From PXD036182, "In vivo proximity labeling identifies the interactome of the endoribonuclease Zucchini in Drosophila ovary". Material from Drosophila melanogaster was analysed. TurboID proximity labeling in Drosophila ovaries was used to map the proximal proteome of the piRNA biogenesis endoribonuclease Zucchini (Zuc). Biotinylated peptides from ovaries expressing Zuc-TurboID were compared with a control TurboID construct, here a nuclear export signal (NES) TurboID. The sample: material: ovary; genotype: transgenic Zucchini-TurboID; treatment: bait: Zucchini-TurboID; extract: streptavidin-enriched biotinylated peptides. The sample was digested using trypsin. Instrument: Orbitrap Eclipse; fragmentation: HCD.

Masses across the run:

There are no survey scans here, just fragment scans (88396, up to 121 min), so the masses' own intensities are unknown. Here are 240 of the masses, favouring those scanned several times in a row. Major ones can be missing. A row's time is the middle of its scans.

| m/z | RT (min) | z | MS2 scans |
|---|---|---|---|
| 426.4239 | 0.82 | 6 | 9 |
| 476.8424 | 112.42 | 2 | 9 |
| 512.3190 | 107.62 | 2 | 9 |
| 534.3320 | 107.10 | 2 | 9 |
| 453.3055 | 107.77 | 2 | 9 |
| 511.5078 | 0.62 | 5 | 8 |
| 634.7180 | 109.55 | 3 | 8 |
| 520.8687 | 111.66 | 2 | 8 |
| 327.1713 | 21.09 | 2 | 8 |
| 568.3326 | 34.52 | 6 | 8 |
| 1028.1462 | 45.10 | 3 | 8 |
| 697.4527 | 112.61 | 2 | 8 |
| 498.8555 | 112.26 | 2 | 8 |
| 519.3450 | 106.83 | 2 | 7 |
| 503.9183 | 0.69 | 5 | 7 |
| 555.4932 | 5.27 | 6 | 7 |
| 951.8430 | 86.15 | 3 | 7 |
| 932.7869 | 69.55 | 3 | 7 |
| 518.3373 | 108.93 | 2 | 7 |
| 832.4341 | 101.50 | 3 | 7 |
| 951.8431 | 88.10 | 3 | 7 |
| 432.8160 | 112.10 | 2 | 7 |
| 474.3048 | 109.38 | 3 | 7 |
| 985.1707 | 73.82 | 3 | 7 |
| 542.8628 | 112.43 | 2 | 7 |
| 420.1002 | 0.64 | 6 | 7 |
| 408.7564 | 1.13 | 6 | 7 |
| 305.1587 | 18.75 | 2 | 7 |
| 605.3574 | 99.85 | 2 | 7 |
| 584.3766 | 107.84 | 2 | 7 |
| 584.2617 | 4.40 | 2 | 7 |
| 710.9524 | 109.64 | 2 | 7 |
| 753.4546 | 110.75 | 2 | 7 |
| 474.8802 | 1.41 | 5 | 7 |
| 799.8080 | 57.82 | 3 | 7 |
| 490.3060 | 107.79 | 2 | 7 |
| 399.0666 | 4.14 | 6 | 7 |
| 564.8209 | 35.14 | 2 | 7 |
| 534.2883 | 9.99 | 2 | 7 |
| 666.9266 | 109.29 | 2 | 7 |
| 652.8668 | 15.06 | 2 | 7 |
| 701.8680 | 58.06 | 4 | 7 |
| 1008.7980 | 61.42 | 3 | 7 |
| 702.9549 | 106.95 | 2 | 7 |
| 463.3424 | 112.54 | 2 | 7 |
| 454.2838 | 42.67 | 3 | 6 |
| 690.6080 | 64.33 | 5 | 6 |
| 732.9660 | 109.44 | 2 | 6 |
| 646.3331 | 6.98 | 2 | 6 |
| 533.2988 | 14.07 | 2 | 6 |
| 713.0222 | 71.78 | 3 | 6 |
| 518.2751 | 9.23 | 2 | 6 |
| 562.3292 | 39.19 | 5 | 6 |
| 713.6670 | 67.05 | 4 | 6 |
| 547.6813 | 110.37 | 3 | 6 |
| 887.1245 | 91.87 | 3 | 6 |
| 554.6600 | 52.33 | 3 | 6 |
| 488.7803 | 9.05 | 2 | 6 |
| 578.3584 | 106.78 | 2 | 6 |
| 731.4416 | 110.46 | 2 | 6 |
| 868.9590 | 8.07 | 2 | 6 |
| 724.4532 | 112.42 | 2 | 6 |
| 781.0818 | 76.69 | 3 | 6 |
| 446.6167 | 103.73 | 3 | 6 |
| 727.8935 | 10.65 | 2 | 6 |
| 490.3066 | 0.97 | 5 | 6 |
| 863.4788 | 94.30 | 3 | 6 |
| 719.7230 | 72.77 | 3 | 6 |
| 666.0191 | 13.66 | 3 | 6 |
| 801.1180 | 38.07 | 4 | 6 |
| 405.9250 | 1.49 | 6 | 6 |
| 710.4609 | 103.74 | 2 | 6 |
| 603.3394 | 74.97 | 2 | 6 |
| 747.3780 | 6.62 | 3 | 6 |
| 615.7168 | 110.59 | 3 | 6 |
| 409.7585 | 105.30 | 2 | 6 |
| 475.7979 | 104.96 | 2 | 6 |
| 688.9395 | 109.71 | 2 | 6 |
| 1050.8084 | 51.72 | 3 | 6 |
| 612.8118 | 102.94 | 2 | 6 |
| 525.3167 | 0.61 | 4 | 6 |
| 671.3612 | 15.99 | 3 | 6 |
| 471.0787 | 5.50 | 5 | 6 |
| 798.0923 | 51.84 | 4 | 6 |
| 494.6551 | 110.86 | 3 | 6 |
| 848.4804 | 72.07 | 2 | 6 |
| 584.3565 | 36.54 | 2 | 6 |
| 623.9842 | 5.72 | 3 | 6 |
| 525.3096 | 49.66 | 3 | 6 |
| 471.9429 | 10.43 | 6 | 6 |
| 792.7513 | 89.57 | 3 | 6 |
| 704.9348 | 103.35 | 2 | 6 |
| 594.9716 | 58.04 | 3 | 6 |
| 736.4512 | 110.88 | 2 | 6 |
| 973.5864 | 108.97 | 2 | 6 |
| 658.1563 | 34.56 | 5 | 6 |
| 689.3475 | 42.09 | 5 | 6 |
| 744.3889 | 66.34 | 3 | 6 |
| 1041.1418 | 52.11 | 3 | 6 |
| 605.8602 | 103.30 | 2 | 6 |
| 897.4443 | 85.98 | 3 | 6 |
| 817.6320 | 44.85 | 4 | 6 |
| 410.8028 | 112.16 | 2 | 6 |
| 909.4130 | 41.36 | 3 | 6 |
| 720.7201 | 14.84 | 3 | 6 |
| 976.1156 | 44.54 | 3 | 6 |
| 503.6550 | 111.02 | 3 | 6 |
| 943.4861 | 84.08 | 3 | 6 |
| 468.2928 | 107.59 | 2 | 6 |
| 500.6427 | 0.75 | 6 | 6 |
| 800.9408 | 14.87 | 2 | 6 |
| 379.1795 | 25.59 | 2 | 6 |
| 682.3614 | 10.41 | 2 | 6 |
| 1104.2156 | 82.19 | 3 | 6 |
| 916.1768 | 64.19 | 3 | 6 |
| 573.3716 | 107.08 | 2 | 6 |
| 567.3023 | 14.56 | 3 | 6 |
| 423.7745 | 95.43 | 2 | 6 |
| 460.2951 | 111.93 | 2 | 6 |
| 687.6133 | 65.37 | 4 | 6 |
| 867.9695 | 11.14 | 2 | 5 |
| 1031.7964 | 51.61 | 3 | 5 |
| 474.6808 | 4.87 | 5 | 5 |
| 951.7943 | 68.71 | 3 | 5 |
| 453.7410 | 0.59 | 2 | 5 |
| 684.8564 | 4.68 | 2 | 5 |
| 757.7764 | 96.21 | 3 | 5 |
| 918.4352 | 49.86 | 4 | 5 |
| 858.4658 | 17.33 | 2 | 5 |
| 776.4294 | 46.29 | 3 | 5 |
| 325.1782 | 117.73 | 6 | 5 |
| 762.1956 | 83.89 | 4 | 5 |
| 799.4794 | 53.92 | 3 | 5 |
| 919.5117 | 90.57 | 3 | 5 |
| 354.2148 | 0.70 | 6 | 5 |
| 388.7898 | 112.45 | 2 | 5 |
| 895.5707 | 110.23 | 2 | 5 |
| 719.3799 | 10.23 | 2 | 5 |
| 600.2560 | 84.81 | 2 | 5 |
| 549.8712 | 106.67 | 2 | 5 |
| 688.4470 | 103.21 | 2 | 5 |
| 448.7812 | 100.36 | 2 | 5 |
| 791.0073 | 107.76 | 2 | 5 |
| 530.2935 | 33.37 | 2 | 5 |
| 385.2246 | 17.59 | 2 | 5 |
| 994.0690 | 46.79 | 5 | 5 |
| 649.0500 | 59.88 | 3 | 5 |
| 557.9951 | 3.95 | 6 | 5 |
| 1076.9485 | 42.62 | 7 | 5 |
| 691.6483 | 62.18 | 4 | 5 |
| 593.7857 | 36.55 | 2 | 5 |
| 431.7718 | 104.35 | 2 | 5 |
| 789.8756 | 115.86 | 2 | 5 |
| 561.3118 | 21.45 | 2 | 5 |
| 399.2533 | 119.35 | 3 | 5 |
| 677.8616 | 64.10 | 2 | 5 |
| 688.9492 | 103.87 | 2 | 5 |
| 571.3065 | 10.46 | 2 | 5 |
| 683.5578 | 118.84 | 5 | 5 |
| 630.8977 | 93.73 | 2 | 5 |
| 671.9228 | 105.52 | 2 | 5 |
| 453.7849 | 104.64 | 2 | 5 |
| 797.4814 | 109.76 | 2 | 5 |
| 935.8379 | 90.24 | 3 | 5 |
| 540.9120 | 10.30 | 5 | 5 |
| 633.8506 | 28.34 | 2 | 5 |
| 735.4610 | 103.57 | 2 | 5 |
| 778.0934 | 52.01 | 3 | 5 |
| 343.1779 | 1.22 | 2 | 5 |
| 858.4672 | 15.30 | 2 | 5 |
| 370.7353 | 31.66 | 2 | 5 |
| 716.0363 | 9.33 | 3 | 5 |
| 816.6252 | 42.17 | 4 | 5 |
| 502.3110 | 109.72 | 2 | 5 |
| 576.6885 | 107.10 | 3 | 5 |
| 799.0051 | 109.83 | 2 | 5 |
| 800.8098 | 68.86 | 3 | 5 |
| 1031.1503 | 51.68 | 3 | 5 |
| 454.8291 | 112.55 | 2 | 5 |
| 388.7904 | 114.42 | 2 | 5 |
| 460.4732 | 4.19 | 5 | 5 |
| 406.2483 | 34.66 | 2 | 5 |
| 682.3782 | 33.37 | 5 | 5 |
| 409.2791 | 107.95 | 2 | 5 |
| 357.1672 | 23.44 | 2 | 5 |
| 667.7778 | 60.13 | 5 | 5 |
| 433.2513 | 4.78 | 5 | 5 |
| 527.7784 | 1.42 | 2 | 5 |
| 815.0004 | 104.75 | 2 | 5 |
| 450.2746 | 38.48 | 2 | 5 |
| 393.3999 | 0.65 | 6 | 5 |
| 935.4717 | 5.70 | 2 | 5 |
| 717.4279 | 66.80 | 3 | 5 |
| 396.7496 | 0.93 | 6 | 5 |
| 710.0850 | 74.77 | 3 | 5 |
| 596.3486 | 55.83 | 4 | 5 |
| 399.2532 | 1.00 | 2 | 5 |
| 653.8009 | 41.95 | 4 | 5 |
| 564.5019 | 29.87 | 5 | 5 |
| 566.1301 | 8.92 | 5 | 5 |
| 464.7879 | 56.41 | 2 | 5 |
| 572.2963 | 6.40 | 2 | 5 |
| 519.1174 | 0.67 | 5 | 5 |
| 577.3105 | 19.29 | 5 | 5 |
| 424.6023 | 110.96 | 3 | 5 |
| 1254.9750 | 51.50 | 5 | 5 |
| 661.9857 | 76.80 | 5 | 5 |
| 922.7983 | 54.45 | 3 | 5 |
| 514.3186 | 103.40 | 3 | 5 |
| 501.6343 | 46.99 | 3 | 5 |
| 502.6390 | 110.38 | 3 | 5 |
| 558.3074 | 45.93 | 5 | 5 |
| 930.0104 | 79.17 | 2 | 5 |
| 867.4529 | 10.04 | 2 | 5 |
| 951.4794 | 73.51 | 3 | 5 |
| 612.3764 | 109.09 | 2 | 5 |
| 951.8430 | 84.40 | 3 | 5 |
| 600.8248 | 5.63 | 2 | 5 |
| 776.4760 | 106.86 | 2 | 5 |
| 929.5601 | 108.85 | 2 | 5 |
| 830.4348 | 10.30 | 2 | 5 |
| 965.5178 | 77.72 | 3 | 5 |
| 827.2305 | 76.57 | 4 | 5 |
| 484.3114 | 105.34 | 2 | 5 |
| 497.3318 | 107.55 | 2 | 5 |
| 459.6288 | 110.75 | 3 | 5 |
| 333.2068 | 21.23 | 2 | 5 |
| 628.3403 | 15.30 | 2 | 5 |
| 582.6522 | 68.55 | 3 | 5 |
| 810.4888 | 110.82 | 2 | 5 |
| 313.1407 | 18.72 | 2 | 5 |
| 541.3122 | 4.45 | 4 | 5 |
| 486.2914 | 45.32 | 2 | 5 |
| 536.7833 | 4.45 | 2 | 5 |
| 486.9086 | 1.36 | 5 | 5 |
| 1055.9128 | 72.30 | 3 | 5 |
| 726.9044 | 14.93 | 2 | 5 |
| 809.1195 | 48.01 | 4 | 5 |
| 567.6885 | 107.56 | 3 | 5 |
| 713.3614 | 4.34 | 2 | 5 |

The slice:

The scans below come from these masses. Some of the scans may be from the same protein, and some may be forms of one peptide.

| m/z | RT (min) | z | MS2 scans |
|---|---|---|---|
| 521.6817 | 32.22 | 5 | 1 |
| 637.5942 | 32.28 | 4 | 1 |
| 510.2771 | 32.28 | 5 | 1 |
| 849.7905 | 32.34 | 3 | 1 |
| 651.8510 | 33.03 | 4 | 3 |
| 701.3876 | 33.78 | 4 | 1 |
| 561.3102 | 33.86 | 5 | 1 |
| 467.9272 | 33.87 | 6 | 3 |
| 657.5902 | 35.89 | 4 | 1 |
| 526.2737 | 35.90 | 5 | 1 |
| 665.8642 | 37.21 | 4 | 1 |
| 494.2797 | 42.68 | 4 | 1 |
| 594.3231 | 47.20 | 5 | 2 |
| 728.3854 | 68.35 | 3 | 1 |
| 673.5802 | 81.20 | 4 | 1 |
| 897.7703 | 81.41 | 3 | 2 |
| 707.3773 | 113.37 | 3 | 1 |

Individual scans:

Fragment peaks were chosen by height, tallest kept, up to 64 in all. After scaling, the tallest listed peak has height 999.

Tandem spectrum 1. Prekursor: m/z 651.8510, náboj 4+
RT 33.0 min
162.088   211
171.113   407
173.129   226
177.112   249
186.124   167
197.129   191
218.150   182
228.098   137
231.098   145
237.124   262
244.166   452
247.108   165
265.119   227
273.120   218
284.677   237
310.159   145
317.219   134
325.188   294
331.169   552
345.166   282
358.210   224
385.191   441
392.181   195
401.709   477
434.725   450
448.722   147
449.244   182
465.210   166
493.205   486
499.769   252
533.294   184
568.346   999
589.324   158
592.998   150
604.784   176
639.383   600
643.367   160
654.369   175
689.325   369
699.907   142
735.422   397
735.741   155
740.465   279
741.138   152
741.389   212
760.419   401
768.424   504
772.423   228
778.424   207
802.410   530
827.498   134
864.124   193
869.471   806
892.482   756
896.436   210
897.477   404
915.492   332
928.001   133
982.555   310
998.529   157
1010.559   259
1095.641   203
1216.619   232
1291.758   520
Annotation: 218.150: y2 | 317.219: y3 | 533.294: y5 | 760.419: y8 | 897.477: y9 | 449.244: y9 2+ | 1010.559: y10 | 643.367: y12 2+ | 699.907: y13 2+ | 735.422: y14 2+ | 273.120: b2
Leading candidate: [Carbamidomethyl]-SQQSAGKEYVAIFKLHGAVESVAK
Match probability: 30%
Lower-ranked matches: another sequence or form, 70%

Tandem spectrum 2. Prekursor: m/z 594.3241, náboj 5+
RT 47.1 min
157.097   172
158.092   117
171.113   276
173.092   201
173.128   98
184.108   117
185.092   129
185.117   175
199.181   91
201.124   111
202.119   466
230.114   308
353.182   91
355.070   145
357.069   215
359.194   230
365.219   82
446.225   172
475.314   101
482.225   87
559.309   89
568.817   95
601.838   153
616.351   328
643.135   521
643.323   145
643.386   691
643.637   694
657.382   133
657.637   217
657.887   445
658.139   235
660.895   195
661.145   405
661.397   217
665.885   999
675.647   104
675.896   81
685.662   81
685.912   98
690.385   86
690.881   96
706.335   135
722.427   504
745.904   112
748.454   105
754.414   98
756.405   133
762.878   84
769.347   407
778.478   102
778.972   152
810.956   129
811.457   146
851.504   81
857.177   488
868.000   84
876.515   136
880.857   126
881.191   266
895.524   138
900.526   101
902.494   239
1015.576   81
Annotation: 616.351: y10 2+ | 665.885: y11 2+ | 722.427: y12 2+ | 778.972: y13 2+ | 769.347: b8 | 706.335: b14 2+ | 762.878: b15 2+ | 359.194: int(SGTL) | 643.323: int(PKVTGC[Carbamidomethyl])
Leading candidate: TGHSGTLDPKVTGC[Carbamidomethyl]LIVC[Carbamidomethyl]IDRATRLVK
Match probability: 60%
Lower-ranked matches: another sequence or form, 40%

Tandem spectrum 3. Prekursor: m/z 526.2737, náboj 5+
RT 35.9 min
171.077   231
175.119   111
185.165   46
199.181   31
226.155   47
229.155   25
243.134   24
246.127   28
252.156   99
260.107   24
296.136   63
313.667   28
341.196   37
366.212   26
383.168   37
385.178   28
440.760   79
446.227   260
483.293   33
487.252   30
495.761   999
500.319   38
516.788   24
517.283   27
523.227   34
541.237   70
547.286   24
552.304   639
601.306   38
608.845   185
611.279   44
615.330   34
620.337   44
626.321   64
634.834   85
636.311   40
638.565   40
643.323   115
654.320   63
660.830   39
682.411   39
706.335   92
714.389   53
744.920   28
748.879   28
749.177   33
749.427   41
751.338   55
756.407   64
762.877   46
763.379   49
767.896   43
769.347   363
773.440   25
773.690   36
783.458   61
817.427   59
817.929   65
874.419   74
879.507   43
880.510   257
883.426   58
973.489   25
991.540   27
Annotation: 175.119: y1 | 252.156: y4 2+ | 366.212: y6 2+ | 446.227: y7 2+ | 495.761: y8 2+ | 552.304: y9 2+ | 608.845: y10 2+ | 767.896: y13 2+ | 817.427: y14 2+ | 620.337: y16 3+ | 296.136: b3 | 383.168: b4 | 541.237: b6 | 654.320: b7 | 769.347: b8 | 385.178: b8 2+ | 547.286: b11 2+ | 626.321: b13 2+ | 706.335: b14 2+ | 762.877: b15 2+ | 601.306: y5-NH3 | 714.389: y6-NH3 | 874.419: y7-NH3 | 973.489: y8-NH3 | 487.252: y8-NH3 2+ | 523.227: b6-H2O | 636.311: b7-H2O | 751.338: b8-H2O | 226.155: int(PK) | 260.107: int(VC[Carbamidomethyl]) | 483.293: int(PKVTG) | 643.323: int(PKVTGC[Carbamidomethyl]) | 763.379: b15 2+ M+1 | 817.929: y14 2+ M+1
Leading candidate: TGHSGTLDPKVTGC[Carbamidomethyl]LIVC[Carbamidomethyl]IDRATR
Match probability: 99%

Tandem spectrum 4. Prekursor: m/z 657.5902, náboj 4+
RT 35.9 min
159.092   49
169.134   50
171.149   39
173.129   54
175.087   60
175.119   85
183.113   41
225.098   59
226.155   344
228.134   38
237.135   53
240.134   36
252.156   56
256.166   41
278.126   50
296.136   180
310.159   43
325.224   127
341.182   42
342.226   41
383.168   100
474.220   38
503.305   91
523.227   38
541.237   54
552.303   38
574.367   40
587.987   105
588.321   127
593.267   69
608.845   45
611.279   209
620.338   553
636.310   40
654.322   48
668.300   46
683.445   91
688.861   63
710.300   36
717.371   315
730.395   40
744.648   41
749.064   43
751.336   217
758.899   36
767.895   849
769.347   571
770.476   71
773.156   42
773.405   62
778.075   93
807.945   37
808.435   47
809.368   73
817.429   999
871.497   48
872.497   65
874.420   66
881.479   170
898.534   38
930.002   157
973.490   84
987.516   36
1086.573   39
Same neutral mass as scan 3, at another charge and at about the same time. Shared peaks include scan 3's b8, y1, y4 2+, y9 2+, y10 2+, y13 2+, y14 2+ and y16 3+.
Annotation: 175.119: y1 | 503.305: y4 | 252.156: y4 2+ | 552.303: y9 2+ | 608.845: y10 2+ | 688.861: y11 2+ | 717.371: y12 2+ | 767.895: y13 2+ | 817.429: y14 2+ | 881.479: y15 2+ | 587.987: y15 3+ | 930.002: y16 2+ | 620.338: y16 3+ | 987.516: y17 2+ | 749.064: y20 3+ | 778.075: y21 3+ | 296.136: b3 | 383.168: b4 | 541.237: b6 | 654.322: b7 | 769.347: b8 | 874.420: y7-NH3 | 973.490: y8-NH3 | 1086.573: y9-NH3 | 278.126: b3-H2O | 523.227: b6-H2O | 636.310: b7-H2O | 751.336: b8-H2O | 225.098: int(HS) | 226.155: int(PK) | 325.224: int(PKV) | 341.182: int(DPK) | 588.321: y15 3+ M+1
Leading candidate: TGHSGTLDPKVTGC[Carbamidomethyl]LIVC[Carbamidomethyl]IDRATR
Match probability: 99%

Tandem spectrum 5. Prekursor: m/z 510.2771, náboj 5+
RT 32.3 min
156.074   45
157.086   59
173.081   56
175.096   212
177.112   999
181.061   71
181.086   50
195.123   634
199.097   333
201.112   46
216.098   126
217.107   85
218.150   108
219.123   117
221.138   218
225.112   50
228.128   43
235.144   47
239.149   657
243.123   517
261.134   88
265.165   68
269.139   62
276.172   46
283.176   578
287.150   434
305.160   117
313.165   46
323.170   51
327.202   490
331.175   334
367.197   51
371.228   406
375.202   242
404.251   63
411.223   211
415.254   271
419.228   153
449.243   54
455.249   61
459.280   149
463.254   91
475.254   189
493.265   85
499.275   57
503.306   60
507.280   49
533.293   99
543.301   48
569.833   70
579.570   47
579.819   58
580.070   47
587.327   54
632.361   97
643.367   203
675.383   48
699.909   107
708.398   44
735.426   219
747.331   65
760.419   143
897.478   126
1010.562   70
Annotation: 218.150: y2 | 404.251: y4 | 533.293: y5 | 632.361: y6 | 760.419: y8 | 897.478: y9 | 449.243: y9 2+ | 1010.562: y10 | 569.833: y11 2+ | 643.367: y12 2+ | 699.909: y13 2+ | 735.426: y14 2+ | 216.098: b2
Leading candidate: SQQSAGKEYVAIFKLHGAVESVAK
Match probability: 90%

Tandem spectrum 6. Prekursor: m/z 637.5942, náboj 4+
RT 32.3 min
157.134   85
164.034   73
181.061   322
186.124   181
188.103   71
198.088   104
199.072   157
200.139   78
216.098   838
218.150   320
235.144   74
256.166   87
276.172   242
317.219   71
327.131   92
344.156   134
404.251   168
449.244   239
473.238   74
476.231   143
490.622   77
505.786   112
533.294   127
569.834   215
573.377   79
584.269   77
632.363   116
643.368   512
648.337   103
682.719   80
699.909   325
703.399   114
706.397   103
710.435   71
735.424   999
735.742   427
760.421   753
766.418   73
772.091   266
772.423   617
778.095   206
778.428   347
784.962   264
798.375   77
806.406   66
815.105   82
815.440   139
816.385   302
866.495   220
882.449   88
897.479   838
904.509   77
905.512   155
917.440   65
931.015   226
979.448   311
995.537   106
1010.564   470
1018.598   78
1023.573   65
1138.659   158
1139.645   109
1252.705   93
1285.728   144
The same neutral mass as scan 5, in a different charge state and at about the same time. The peaks in common include scan 5's y8, y9, y9 2+, y10, y11 2+, y12 2+, y13 2+ and y14 2+.
Annotation: 218.150: y2 | 317.219: y3 | 404.251: y4 | 533.294: y5 | 632.363: y6 | 703.399: y7 | 760.421: y8 | 897.479: y9 | 449.244: y9 2+ | 1010.564: y10 | 505.786: y10 2+ | 1138.659: y11 | 569.834: y11 2+ | 1285.728: y12 | 643.368: y12 2+ | 699.909: y13 2+ | 735.424: y14 2+ | 490.622: y14 3+ | 784.962: y15 2+ | 866.495: y16 2+ | 931.015: y17 2+ | 1023.573: y19 2+ | 682.719: y19 3+ | 706.397: y20 3+ | 778.095: y22 3+ | 216.098: b2 | 344.156: b3 | 816.385: b8 | 979.448: b9 | 200.139: y2-H2O | 198.088: b2-H2O | 199.072: b2-NH3 | 327.131: b3-NH3 | 798.375: b8-H2O | 188.103: a2 | 186.124: int(GK) | 276.172: int(FK) | 778.428: y22 3+ M+1
Leading candidate: SQQSAGKEYVAIFKLHGAVESVAK
Match probability: 99%

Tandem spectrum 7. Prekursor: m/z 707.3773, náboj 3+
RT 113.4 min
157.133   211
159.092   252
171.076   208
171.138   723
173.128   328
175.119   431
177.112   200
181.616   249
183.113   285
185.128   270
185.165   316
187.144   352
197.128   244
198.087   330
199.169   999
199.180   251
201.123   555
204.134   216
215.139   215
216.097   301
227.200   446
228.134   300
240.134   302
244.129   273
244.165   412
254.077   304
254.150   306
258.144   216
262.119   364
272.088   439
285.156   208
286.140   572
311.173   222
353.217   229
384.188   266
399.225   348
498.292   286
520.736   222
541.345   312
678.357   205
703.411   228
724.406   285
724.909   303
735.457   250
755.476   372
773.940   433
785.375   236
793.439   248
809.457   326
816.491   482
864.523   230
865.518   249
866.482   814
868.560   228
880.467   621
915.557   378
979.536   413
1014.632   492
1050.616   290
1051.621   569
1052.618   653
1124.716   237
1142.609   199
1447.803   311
Annotation: 175.119: y1 | 541.345: y5 | 755.476: y7 | 868.560: y8 | 1124.716: y11 | 1447.803: y13 | 724.406: y13 2+ | 773.940: y14 2+ | 809.457: y15 2+ | 866.482: y16 2+ | 272.088: b3-H2O | 724.909: y13 2+ M+1
Leading candidate: DSSVNAVC[Carbamidomethyl]YGAKITLPGVLR
Match probability: 90%

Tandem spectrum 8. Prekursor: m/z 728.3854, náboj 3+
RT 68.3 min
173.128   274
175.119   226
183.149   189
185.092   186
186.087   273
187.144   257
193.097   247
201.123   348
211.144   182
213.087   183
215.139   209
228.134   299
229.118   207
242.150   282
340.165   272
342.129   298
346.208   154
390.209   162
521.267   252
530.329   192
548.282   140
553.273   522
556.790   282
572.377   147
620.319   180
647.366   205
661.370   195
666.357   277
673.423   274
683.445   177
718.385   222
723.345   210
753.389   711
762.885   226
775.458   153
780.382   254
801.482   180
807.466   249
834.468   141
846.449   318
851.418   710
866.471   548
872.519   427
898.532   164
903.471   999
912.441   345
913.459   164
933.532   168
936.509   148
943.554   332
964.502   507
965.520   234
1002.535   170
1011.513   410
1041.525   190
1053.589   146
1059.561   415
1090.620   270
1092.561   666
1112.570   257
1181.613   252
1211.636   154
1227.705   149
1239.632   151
Annotation: 175.119: y1 | 530.329: y4 | 661.370: y5 | 846.449: y7 | 903.471: y8 | 1002.535: y9 | 1059.561: y10 | 912.441: b8 | 1011.513: b9 | 1181.613: b11 | 753.389: b15-NH3 2+
Leading candidate: TMC[Carbamidomethyl]VHLGLVLGVGGQMLELR
Match probability: 90%

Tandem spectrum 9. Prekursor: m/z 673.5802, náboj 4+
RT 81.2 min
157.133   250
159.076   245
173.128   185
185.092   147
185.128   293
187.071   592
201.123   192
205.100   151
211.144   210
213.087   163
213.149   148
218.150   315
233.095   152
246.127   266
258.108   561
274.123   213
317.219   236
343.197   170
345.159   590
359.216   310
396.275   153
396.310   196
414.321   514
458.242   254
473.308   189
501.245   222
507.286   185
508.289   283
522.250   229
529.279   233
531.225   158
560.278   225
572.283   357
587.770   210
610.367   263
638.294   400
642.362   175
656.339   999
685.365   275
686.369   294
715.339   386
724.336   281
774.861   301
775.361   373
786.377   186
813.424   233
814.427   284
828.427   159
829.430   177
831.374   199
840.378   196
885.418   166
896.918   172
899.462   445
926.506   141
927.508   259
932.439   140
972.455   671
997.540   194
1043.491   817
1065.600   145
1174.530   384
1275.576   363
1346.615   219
Annotation: 218.150: y2 | 317.219: y3 | 473.308: y5 | 610.367: y6 | 885.418: y8 | 972.455: y9 | 1043.491: y10 | 522.250: y10 2+ | 1174.530: y11 | 587.770: y11 2+ | 1275.576: y12 | 638.294: y12 2+ | 1346.615: y13 | 724.336: y14 2+ | 774.861: y15 2+ | 840.378: y16 2+ | 896.918: y17 2+ | 932.439: y18 2+ | 187.071: b2 | 258.108: b3 | 531.225: b5 | 715.339: b7 | 828.427: b8 | 899.462: b9 | 201.123: y2-NH3 | 831.374: y16-H2O 2+ | 159.076: a2 | 157.133: int(AI-CO) | 185.128: int(AI) | 205.100: int(MT-CO) | 233.095: int(MT) | 246.127: int(IC[Carbamidomethyl]-CO) | 274.123: int(IC[Carbamidomethyl]) | 345.159: int(AIC[Carbamidomethyl]) | 458.242: int(AIC[Carbamidomethyl]L) | 775.361: y15 2+ M+1
Leading candidate: GEAIC[Carbamidomethyl]LAIALMTTATMASC[Carbamidomethyl]DHGVVAK
Match probability: 99%
Looks chimeric with: ISPDAYIQMALQLAYYR, 3+, precursor 672.68. Ions: 501.245: y3 | 572.283: y4 | 685.365: y5 | 813.424: y6 | 926.506: y7 | 997.540: y8

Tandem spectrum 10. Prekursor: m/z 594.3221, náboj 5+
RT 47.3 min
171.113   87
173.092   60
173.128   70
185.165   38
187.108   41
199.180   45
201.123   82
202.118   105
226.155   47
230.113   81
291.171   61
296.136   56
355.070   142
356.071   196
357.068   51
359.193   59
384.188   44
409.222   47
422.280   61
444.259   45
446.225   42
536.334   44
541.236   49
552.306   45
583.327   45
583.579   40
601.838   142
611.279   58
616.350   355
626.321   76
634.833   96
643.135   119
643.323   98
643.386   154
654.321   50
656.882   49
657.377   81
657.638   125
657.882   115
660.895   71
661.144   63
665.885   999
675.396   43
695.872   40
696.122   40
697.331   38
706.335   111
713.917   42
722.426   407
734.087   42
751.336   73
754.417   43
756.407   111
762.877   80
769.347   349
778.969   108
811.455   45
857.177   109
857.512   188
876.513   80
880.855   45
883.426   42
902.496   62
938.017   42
Relative to scan 3, this peptide measures about 340.24 Da heavier. Recurring here: scan 3's b3, b6, b7, b8, b13 2+, b14 2+ and b15 2+. Moved by the same mass, divided by the ion's charge: that scan's y4 2+ to 422.280 (y7 2+ here), y6 2+ to 536.334 (y9 2+ here), y7 2+ to 616.350 (y10 2+ here), y8 2+ to 665.885 (y11 2+ here), y9 2+ to 722.426 (y12 2+ here).
Annotation: 422.280: y7 2+ | 536.334: y9 2+ | 616.350: y10 2+ | 665.885: y11 2+ | 444.259: y11 3+ | 722.426: y12 2+ | 778.969: y13 2+ | 938.017: y16 2+ | 296.136: b3 | 541.236: b6 | 654.321: b7 | 769.347: b8 | 626.321: b13 2+ | 706.335: b14 2+ | 762.877: b15 2+ | 656.882: y11-H2O 2+ | 657.377: y11-NH3 2+ | 713.917: y12-NH3 2+ | 751.336: b8-H2O | 697.331: b14-H2O 2+ | 173.092: int(AT) | 173.128: int(VT-CO) | 201.123: int(VT) | 226.155: int(PK) | 359.193: int(SGTL) | 643.323: int(PKVTGC[Carbamidomethyl]) | 657.882: y11-NH3 2+ M+1
Leading candidate: TGHSGTLDPKVTGC[Carbamidomethyl]LIVC[Carbamidomethyl]IDRATRLVK
Match probability: 90%

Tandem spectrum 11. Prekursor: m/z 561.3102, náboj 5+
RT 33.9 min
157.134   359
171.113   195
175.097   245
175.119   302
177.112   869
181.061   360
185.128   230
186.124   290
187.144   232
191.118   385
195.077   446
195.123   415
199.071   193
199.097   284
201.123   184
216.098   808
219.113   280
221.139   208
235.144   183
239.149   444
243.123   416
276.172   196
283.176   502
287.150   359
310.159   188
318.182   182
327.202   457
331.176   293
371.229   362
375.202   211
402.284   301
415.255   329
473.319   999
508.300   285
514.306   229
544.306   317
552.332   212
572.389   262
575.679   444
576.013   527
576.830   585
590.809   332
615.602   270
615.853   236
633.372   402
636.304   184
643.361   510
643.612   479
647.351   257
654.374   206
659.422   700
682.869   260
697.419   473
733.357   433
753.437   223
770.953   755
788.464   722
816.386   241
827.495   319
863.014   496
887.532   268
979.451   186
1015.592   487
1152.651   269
Relative to scan 5, this peptide measures about 255.17 Da heavier. Shared peaks include scan 5's b2. Shifted by that mass: scan 5's y2 to 473.319 (y4 here), y4 to 659.422 (y6 here), y5 to 788.464 (y7 here), y6 to 887.532 (y8 here), y8 to 1015.592 (y10 here).
Annotation: 175.119: y1 | 402.284: y3 | 473.319: y4 | 572.389: y5 | 659.422: y6 | 788.464: y7 | 887.532: y8 | 1015.592: y10 | 508.300: y10 2+ | 1152.651: y11 | 576.830: y11 2+ | 633.372: y12 2+ | 697.419: y13 2+ | 770.953: y14 2+ | 514.306: y14 3+ | 827.495: y15 2+ | 863.014: y16 2+ | 575.679: y16 3+ | 216.098: b2 | 816.386: b8 | 979.451: b9 | 199.071: b2-NH3 | 157.134: int(AI-CO) | 171.113: int(VA) | 185.128: int(AI) | 186.124: int(GK) | 276.172: int(FK) | 576.013: y16 3+ M+1
Leading candidate: SQQSAGKEYVAIFKLHGAVESVAKVR
Match probability: 99%

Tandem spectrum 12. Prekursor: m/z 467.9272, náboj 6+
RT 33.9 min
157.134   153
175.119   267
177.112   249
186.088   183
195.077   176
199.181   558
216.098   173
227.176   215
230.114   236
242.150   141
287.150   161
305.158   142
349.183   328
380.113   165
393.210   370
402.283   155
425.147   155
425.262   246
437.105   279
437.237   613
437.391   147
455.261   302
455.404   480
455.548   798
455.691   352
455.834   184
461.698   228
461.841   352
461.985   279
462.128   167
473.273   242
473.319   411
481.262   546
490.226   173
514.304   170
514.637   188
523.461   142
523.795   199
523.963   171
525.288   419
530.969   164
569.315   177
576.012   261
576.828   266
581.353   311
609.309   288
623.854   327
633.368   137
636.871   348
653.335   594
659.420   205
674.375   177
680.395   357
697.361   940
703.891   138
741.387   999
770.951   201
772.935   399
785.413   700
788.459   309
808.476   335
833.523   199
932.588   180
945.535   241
The same neutral mass as scan 11, at another charge and at about the same time. Shared peaks include that scan's y3, y4, y6, y7, y11 2+, y12 2+, y14 2+ and y14 3+.
Annotation: 175.119: y1 | 402.283: y3 | 473.319: y4 | 659.420: y6 | 788.459: y7 | 576.828: y11 2+ | 633.368: y12 2+ | 770.951: y14 2+ | 514.304: y14 3+ | 216.098: b2 | 490.226: b9 2+ | 514.637: y14 3+ M+1
Leading candidate: SQQSAGKEYVAIFKLHGAVESVAKVR
Match probability: 90%

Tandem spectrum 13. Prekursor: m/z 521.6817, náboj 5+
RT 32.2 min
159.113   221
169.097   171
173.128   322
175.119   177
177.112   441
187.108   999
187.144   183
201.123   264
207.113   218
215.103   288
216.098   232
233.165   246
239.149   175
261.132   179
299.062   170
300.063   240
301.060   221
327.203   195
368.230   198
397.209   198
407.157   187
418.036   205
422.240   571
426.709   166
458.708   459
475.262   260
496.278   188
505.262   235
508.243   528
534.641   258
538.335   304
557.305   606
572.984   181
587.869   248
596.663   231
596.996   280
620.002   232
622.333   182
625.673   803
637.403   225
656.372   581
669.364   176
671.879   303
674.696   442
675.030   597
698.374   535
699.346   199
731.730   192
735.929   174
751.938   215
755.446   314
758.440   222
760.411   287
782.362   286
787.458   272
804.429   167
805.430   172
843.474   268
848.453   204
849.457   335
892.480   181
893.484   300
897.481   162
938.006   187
Annotation: 159.113: y3 2+ | 760.411: y8 | 897.481: y9 | 671.879: y12 2+ | 216.098: b2 | 201.123: y2-NH3
Leading candidate: SQQSAGKEYVAIFK[Carbamidomethyl]LHGAVESVAK
Match probability: 30%
Lower-ranked matches: SQQSAGK[Carbamidomethyl]EYVAIFKLHGAVESVAK, 5%; another sequence or form, 65%
The doubt is over which residue is modified.

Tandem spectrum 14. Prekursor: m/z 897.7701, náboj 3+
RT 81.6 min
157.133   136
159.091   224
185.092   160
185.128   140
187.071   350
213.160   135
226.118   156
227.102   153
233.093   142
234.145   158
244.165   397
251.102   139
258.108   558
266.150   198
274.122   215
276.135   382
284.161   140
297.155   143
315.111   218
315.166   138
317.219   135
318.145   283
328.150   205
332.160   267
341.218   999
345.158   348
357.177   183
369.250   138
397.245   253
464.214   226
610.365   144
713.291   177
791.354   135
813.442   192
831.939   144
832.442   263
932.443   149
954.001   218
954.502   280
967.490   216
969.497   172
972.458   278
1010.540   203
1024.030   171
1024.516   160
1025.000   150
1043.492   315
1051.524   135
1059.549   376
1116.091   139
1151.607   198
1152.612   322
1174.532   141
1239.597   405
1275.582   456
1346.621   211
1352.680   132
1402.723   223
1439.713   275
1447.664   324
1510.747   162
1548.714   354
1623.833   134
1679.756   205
Same neutral mass as scan 9, at another charge and at about the same time. Shared peaks include scan 9's y3, y6, y9, y10, y11, y12, y13 and y18 2+.
Annotation: 317.219: y3 | 610.365: y6 | 972.458: y9 | 1043.492: y10 | 1174.532: y11 | 1275.582: y12 | 1346.621: y13 | 1447.664: y14 | 1548.714: y15 | 1679.756: y16 | 932.443: y18 2+ | 187.071: b2 | 258.108: b3 | 345.158: int(AIC[Carbamidomethyl]) | 369.250: int(LAIA)
Leading candidate: GEAIC[Carbamidomethyl]LAIALMTTATMASC[Carbamidomethyl]DHGVVAK
Match probability: 99%

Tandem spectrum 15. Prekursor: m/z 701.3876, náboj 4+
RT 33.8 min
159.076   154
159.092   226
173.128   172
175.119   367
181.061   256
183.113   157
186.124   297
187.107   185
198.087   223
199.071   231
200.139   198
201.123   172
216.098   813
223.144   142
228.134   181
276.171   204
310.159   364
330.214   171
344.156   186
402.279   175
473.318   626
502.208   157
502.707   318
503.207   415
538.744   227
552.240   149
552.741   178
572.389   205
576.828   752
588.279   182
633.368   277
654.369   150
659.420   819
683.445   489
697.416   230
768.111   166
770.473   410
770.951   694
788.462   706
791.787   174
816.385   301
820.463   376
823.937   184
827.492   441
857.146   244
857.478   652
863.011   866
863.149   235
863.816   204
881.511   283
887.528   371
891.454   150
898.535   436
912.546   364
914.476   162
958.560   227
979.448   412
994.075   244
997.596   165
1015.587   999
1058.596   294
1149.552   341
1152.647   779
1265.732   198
Same neutral mass as scan 12, at another charge and at about the same time. Shared peaks include scan 12's y1, y3, y4, y6, y7, y11 2+, y12 2+ and y14 2+.
Annotation: 175.119: y1 | 402.279: y3 | 473.318: y4 | 572.389: y5 | 659.420: y6 | 330.214: y6 2+ | 788.462: y7 | 887.528: y8 | 958.560: y9 | 1015.587: y10 | 1152.647: y11 | 576.828: y11 2+ | 1265.732: y12 | 633.368: y12 2+ | 697.416: y13 2+ | 770.951: y14 2+ | 827.492: y15 2+ | 863.011: y16 2+ | 912.546: y17 2+ | 994.075: y18 2+ | 1058.596: y19 2+ | 820.463: y23 3+ | 863.149: y24 3+ | 216.098: b2 | 344.156: b3 | 816.385: b8 | 979.448: b9 | 1149.552: b11 | 198.087: b2-H2O | 199.071: b2-NH3 | 914.476: b17-NH3 2+ | 159.076: int(SA) | 186.124: int(GK) | 187.107: int(SV) | 200.139: int(AK) | 228.134: int(GAV) | 276.171: int(FK)
Leading candidate: SQQSAGKEYVAIFKLHGAVESVAKVR
Match probability: 99%

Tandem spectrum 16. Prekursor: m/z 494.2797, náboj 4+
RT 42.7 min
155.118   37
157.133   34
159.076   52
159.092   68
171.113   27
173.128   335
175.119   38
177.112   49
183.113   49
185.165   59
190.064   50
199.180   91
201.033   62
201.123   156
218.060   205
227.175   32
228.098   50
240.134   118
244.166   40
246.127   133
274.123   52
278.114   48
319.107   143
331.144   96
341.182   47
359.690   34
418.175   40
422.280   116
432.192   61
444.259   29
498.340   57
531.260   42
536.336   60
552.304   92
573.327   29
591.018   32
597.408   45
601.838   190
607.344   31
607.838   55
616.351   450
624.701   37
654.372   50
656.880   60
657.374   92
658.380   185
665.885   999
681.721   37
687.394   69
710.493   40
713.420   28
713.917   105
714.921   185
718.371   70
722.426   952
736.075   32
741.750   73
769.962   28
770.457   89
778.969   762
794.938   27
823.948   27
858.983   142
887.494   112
Relative to scan 10, this peptide measures about 993.48 Da lighter. Shared peaks include that scan's y7 2+, y9 2+, y10 2+, y11 2+, y11 3+, y12 2+ and y13 2+.
Annotation: 422.280: y7 2+ | 536.336: y9 2+ | 616.351: y10 2+ | 665.885: y11 2+ | 444.259: y11 3+ | 722.426: y12 2+ | 778.969: y13 2+ | 858.983: y14 2+ | 887.494: y15 2+ | 201.123: b2 | 418.175: b4 | 531.260: b5 | 498.340: y4-NH3 | 607.344: y10-H2O 2+ | 607.838: y10-NH3 2+ | 656.880: y11-H2O 2+ | 657.374: y11-NH3 2+ | 713.420: y12-H2O 2+ | 713.917: y12-NH3 2+ | 769.962: y13-H2O 2+ | 770.457: y13-NH3 2+ | 183.113: b2-H2O | 240.134: b3-H2O | 173.128: a2 | 159.076: int(TG) | 190.064: int(GC[Carbamidomethyl]-CO) | 199.180: int(LI-CO) | 218.060: int(GC[Carbamidomethyl]) | 227.175: int(LI) | 246.127: int(C[Carbamidomethyl]L-CO) | 274.123: int(C[Carbamidomethyl]L) | 319.107: int(TGC[Carbamidomethyl]) | 331.144: int(GC[Carbamidomethyl]L) | 432.192: int(TGC[Carbamidomethyl]L)
Leading candidate: VTGC[Carbamidomethyl]LIVC[Carbamidomethyl]IDRATRLVK
Match probability: 99%

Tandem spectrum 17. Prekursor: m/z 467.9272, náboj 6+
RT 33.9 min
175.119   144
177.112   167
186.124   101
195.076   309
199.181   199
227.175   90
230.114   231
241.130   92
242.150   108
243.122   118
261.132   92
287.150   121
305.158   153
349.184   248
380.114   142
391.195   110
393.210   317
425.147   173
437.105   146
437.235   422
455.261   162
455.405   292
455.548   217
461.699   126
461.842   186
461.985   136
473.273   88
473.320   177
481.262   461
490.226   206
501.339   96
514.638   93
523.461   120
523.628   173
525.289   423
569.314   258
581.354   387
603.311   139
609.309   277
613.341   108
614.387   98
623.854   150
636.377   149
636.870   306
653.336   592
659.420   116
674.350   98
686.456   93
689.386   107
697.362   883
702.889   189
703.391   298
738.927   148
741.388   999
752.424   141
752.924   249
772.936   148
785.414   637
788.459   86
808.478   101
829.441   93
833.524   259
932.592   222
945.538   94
Same precursor as scan 12 and at about the same time. The peaks in common include scan 12's b9 2+, y1, y4, y6 and y7.
Annotation: 175.119: y1 | 473.320: y4 | 659.420: y6 | 788.459: y7 | 490.226: b9 2+
Leading candidate: SQQSAGKEYVAIFKLHGAVESVAKVR
Match probability: 60%
Lower-ranked matches: another sequence or form, 40%

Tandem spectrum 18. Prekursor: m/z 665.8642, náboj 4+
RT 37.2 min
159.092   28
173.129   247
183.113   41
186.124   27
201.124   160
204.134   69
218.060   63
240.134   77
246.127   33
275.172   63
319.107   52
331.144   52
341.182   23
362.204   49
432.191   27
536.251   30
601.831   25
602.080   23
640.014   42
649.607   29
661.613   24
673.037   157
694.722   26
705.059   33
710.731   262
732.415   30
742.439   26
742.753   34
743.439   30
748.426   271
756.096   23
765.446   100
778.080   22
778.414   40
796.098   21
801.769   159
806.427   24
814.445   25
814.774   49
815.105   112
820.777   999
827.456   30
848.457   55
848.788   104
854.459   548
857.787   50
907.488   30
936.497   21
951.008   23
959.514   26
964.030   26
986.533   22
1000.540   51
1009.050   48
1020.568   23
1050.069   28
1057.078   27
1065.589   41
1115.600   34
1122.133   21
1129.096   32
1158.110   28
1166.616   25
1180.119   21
Relative to scan 16, this peptide measures about 686.34 Da heavier. The peaks in common include scan 16's b2. Moved by the same mass, divided by the ion's charge: that scan's y7 2+ to 765.446 (y14 2+ here), y10 2+ to 959.514 (y17 2+ here), y11 2+ to 1009.050 (y18 2+ here), y11 3+ to 673.037 (y18 3+ here), y12 2+ to 1065.589 (y19 2+ here).
Annotation: 204.134: y2 | 275.172: y3 | 362.204: y4 | 765.446: y14 2+ | 959.514: y17 2+ | 640.014: y17 3+ | 1009.050: y18 2+ | 673.037: y18 3+ | 1065.589: y19 2+ | 710.731: y19 3+ | 1122.133: y20 2+ | 748.426: y20 3+ | 801.769: y21 3+ | 820.777: y22 3+ | 854.459: y23 3+ | 201.124: b2 | 796.098: b21 3+ | 186.124: y2-H2O | 814.445: y15-NH3 2+ | 951.008: y17-NH3 2+ | 1000.540: y18-NH3 2+ | 1057.078: y19-NH3 2+ | 183.113: b2-H2O | 240.134: b3-H2O | 173.129: a2 | 661.613: parent-NH3 4+ | 218.060: int(GC[Carbamidomethyl]) | 319.107: int(TGC[Carbamidomethyl]) | 331.144: int(GC[Carbamidomethyl]L) | 432.191: int(TGC[Carbamidomethyl]L)
Leading candidate: VTGC[Carbamidomethyl]LIVC[Carbamidomethyl]IDRATRLVKSQQSAGK
Match probability: 90%

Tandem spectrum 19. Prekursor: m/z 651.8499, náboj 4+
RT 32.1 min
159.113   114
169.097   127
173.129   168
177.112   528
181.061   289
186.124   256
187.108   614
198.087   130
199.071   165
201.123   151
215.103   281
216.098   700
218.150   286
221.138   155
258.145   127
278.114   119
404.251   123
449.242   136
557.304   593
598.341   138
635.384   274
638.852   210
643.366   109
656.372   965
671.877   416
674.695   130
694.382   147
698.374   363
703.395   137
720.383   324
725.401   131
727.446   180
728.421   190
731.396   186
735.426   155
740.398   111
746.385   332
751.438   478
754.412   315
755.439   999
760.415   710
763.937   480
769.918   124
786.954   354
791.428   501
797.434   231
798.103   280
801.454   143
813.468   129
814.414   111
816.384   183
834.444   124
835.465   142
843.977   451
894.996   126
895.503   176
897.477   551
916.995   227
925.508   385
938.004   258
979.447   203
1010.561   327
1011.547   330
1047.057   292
Against scan 5, the neutral mass is about 57.02 Da heavier. Recurring here: scan 5's b2, y2, y4, y8, y9, y9 2+ and y10. Shifted by that mass, divided by the ion's charge: that scan's y11 2+ to 598.341, y12 2+ to 671.877, y13 2+ to 728.421, y14 2+ to 763.937.
Annotation: 218.150: y2 | 159.113: y3 2+ | 404.251: y4 | 703.395: y7 | 760.415: y8 | 897.477: y9 | 449.242: y9 2+ | 1010.561: y10 | 598.341: y11 2+ | 671.877: y12 2+ | 728.421: y13 2+ | 763.937: y14 2+ | 813.468: y15 2+ | 894.996: y16 2+ | 725.401: y20 3+ | 754.412: y21 3+ | 216.098: b2 | 816.384: b8 | 979.447: b9 | 201.123: y2-NH3 | 258.145: y5-H2O 2+ | 198.087: b2-H2O | 199.071: b2-NH3 | 895.503: y16 2+ M+1
Leading candidate: SQQSAGKEYVAIFK[Carbamidomethyl]LHGAVESVAK
Match probability: 90%

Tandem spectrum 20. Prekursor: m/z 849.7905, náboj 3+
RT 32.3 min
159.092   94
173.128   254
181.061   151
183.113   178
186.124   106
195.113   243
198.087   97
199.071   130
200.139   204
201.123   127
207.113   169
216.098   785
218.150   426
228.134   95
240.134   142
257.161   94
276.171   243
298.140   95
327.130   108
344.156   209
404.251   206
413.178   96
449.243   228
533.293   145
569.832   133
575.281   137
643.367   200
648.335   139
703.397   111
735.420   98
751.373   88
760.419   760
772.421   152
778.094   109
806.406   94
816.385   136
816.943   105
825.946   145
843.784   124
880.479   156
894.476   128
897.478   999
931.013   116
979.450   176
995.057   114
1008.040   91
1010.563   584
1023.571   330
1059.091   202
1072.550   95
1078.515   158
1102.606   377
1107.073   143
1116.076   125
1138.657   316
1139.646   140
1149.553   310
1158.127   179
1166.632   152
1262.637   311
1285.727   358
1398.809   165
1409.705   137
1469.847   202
Same neutral mass as scan 5, at another charge and at about the same time. The peaks in common include scan 5's y5, y8, y9, y9 2+, y10, y11 2+, y12 2+ and y14 2+.
Annotation: 218.150: y2 | 404.251: y4 | 533.293: y5 | 703.397: y7 | 760.419: y8 | 897.478: y9 | 449.243: y9 2+ | 1010.563: y10 | 1138.657: y11 | 569.832: y11 2+ | 1285.727: y12 | 643.367: y12 2+ | 1398.809: y13 | 1469.847: y14 | 735.420: y14 2+ | 931.013: y17 2+ | 995.057: y18 2+ | 1023.571: y19 2+ | 1059.091: y20 2+ | 1102.606: y21 2+ | 1166.632: y22 2+ | 778.094: y22 3+ | 216.098: b2 | 344.156: b3 | 816.385: b8 | 979.450: b9 | 1078.515: b10 | 1149.553: b11 | 575.281: b11 2+ | 1262.637: b12 | 1409.705: b13 | 825.946: b15 2+ | 894.476: b16 2+ | 1008.040: b19 2+ | 1072.550: b20 2+ | 1116.076: b21 2+ | 200.139: y2-H2O | 201.123: y2-NH3 | 1158.127: y22-NH3 2+ | 198.087: b2-H2O | 199.071: b2-NH3 | 327.130: b3-NH3 | 413.178: b4-H2O | 816.943: b15-H2O 2+ | 1107.073: b21-H2O 2+ | 843.784: parent-H2O 3+ | 186.124: int(GK) | 228.134: int(GAV) | 257.161: int(AGK) | 276.171: int(FK)
Leading candidate: SQQSAGKEYVAIFKLHGAVESVAK
Match probability: 99%

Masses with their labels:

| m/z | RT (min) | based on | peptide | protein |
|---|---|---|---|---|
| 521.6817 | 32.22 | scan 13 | SQQSAGKEYVAIFK[Carbamidomethyl]LHGAVESVAK (only a guess) | Nop60B, if the peptide is right |
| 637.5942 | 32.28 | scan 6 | SQQSAGKEYVAIFKLHGAVESVAK | Nop60B |
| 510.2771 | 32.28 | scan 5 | SQQSAGKEYVAIFKLHGAVESVAK | Nop60B |
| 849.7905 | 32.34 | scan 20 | SQQSAGKEYVAIFKLHGAVESVAK | Nop60B |
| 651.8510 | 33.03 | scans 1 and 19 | SQQSAGKEYVAIFK[Carbamidomethyl]LHGAVESVAK | Nop60B |
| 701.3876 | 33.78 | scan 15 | SQQSAGKEYVAIFKLHGAVESVAKVR | Nop60B |
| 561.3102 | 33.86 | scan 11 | SQQSAGKEYVAIFKLHGAVESVAKVR | Nop60B |
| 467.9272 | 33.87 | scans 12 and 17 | SQQSAGKEYVAIFKLHGAVESVAKVR | Nop60B |
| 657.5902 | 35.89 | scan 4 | TGHSGTLDPKVTGC[Carbamidomethyl]LIVC[Carbamidomethyl]IDRATR | Nop60B |
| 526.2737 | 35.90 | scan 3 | TGHSGTLDPKVTGC[Carbamidomethyl]LIVC[Carbamidomethyl]IDRATR | Nop60B |
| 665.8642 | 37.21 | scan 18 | VTGC[Carbamidomethyl]LIVC[Carbamidomethyl]IDRATRLVKSQQSAGK | Nop60B |
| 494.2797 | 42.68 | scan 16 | VTGC[Carbamidomethyl]LIVC[Carbamidomethyl]IDRATRLVK | Nop60B |
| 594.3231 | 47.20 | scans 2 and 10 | TGHSGTLDPKVTGC[Carbamidomethyl]LIVC[Carbamidomethyl]IDRATRLVK | Nop60B |
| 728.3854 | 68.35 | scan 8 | TMC[Carbamidomethyl]VHLGLVLGVGGQMLELR | Nop60B |
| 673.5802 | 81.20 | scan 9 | GEAIC[Carbamidomethyl]LAIALMTTATMASC[Carbamidomethyl]DHGVVAK | Nop60B |
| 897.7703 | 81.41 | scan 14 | GEAIC[Carbamidomethyl]LAIALMTTATMASC[Carbamidomethyl]DHGVVAK | Nop60B |
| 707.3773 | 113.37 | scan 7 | DSSVNAVC[Carbamidomethyl]YGAKITLPGVLR | Nop60B |

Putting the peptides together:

- Scans 3, 4, 5, 6, 7, 8, 9, 10, 11, 12, 14, 15, 16, 18, 19 and 20: 9 peptides of H/ACA ribonucleoprotein complex subunit 4 (Nop60B, O44081). These scans cover residues 116-168, 226-245, 301-320 and 338-363 of its 508 residues. Scans 1, 2, 13 and 17 may belong here too.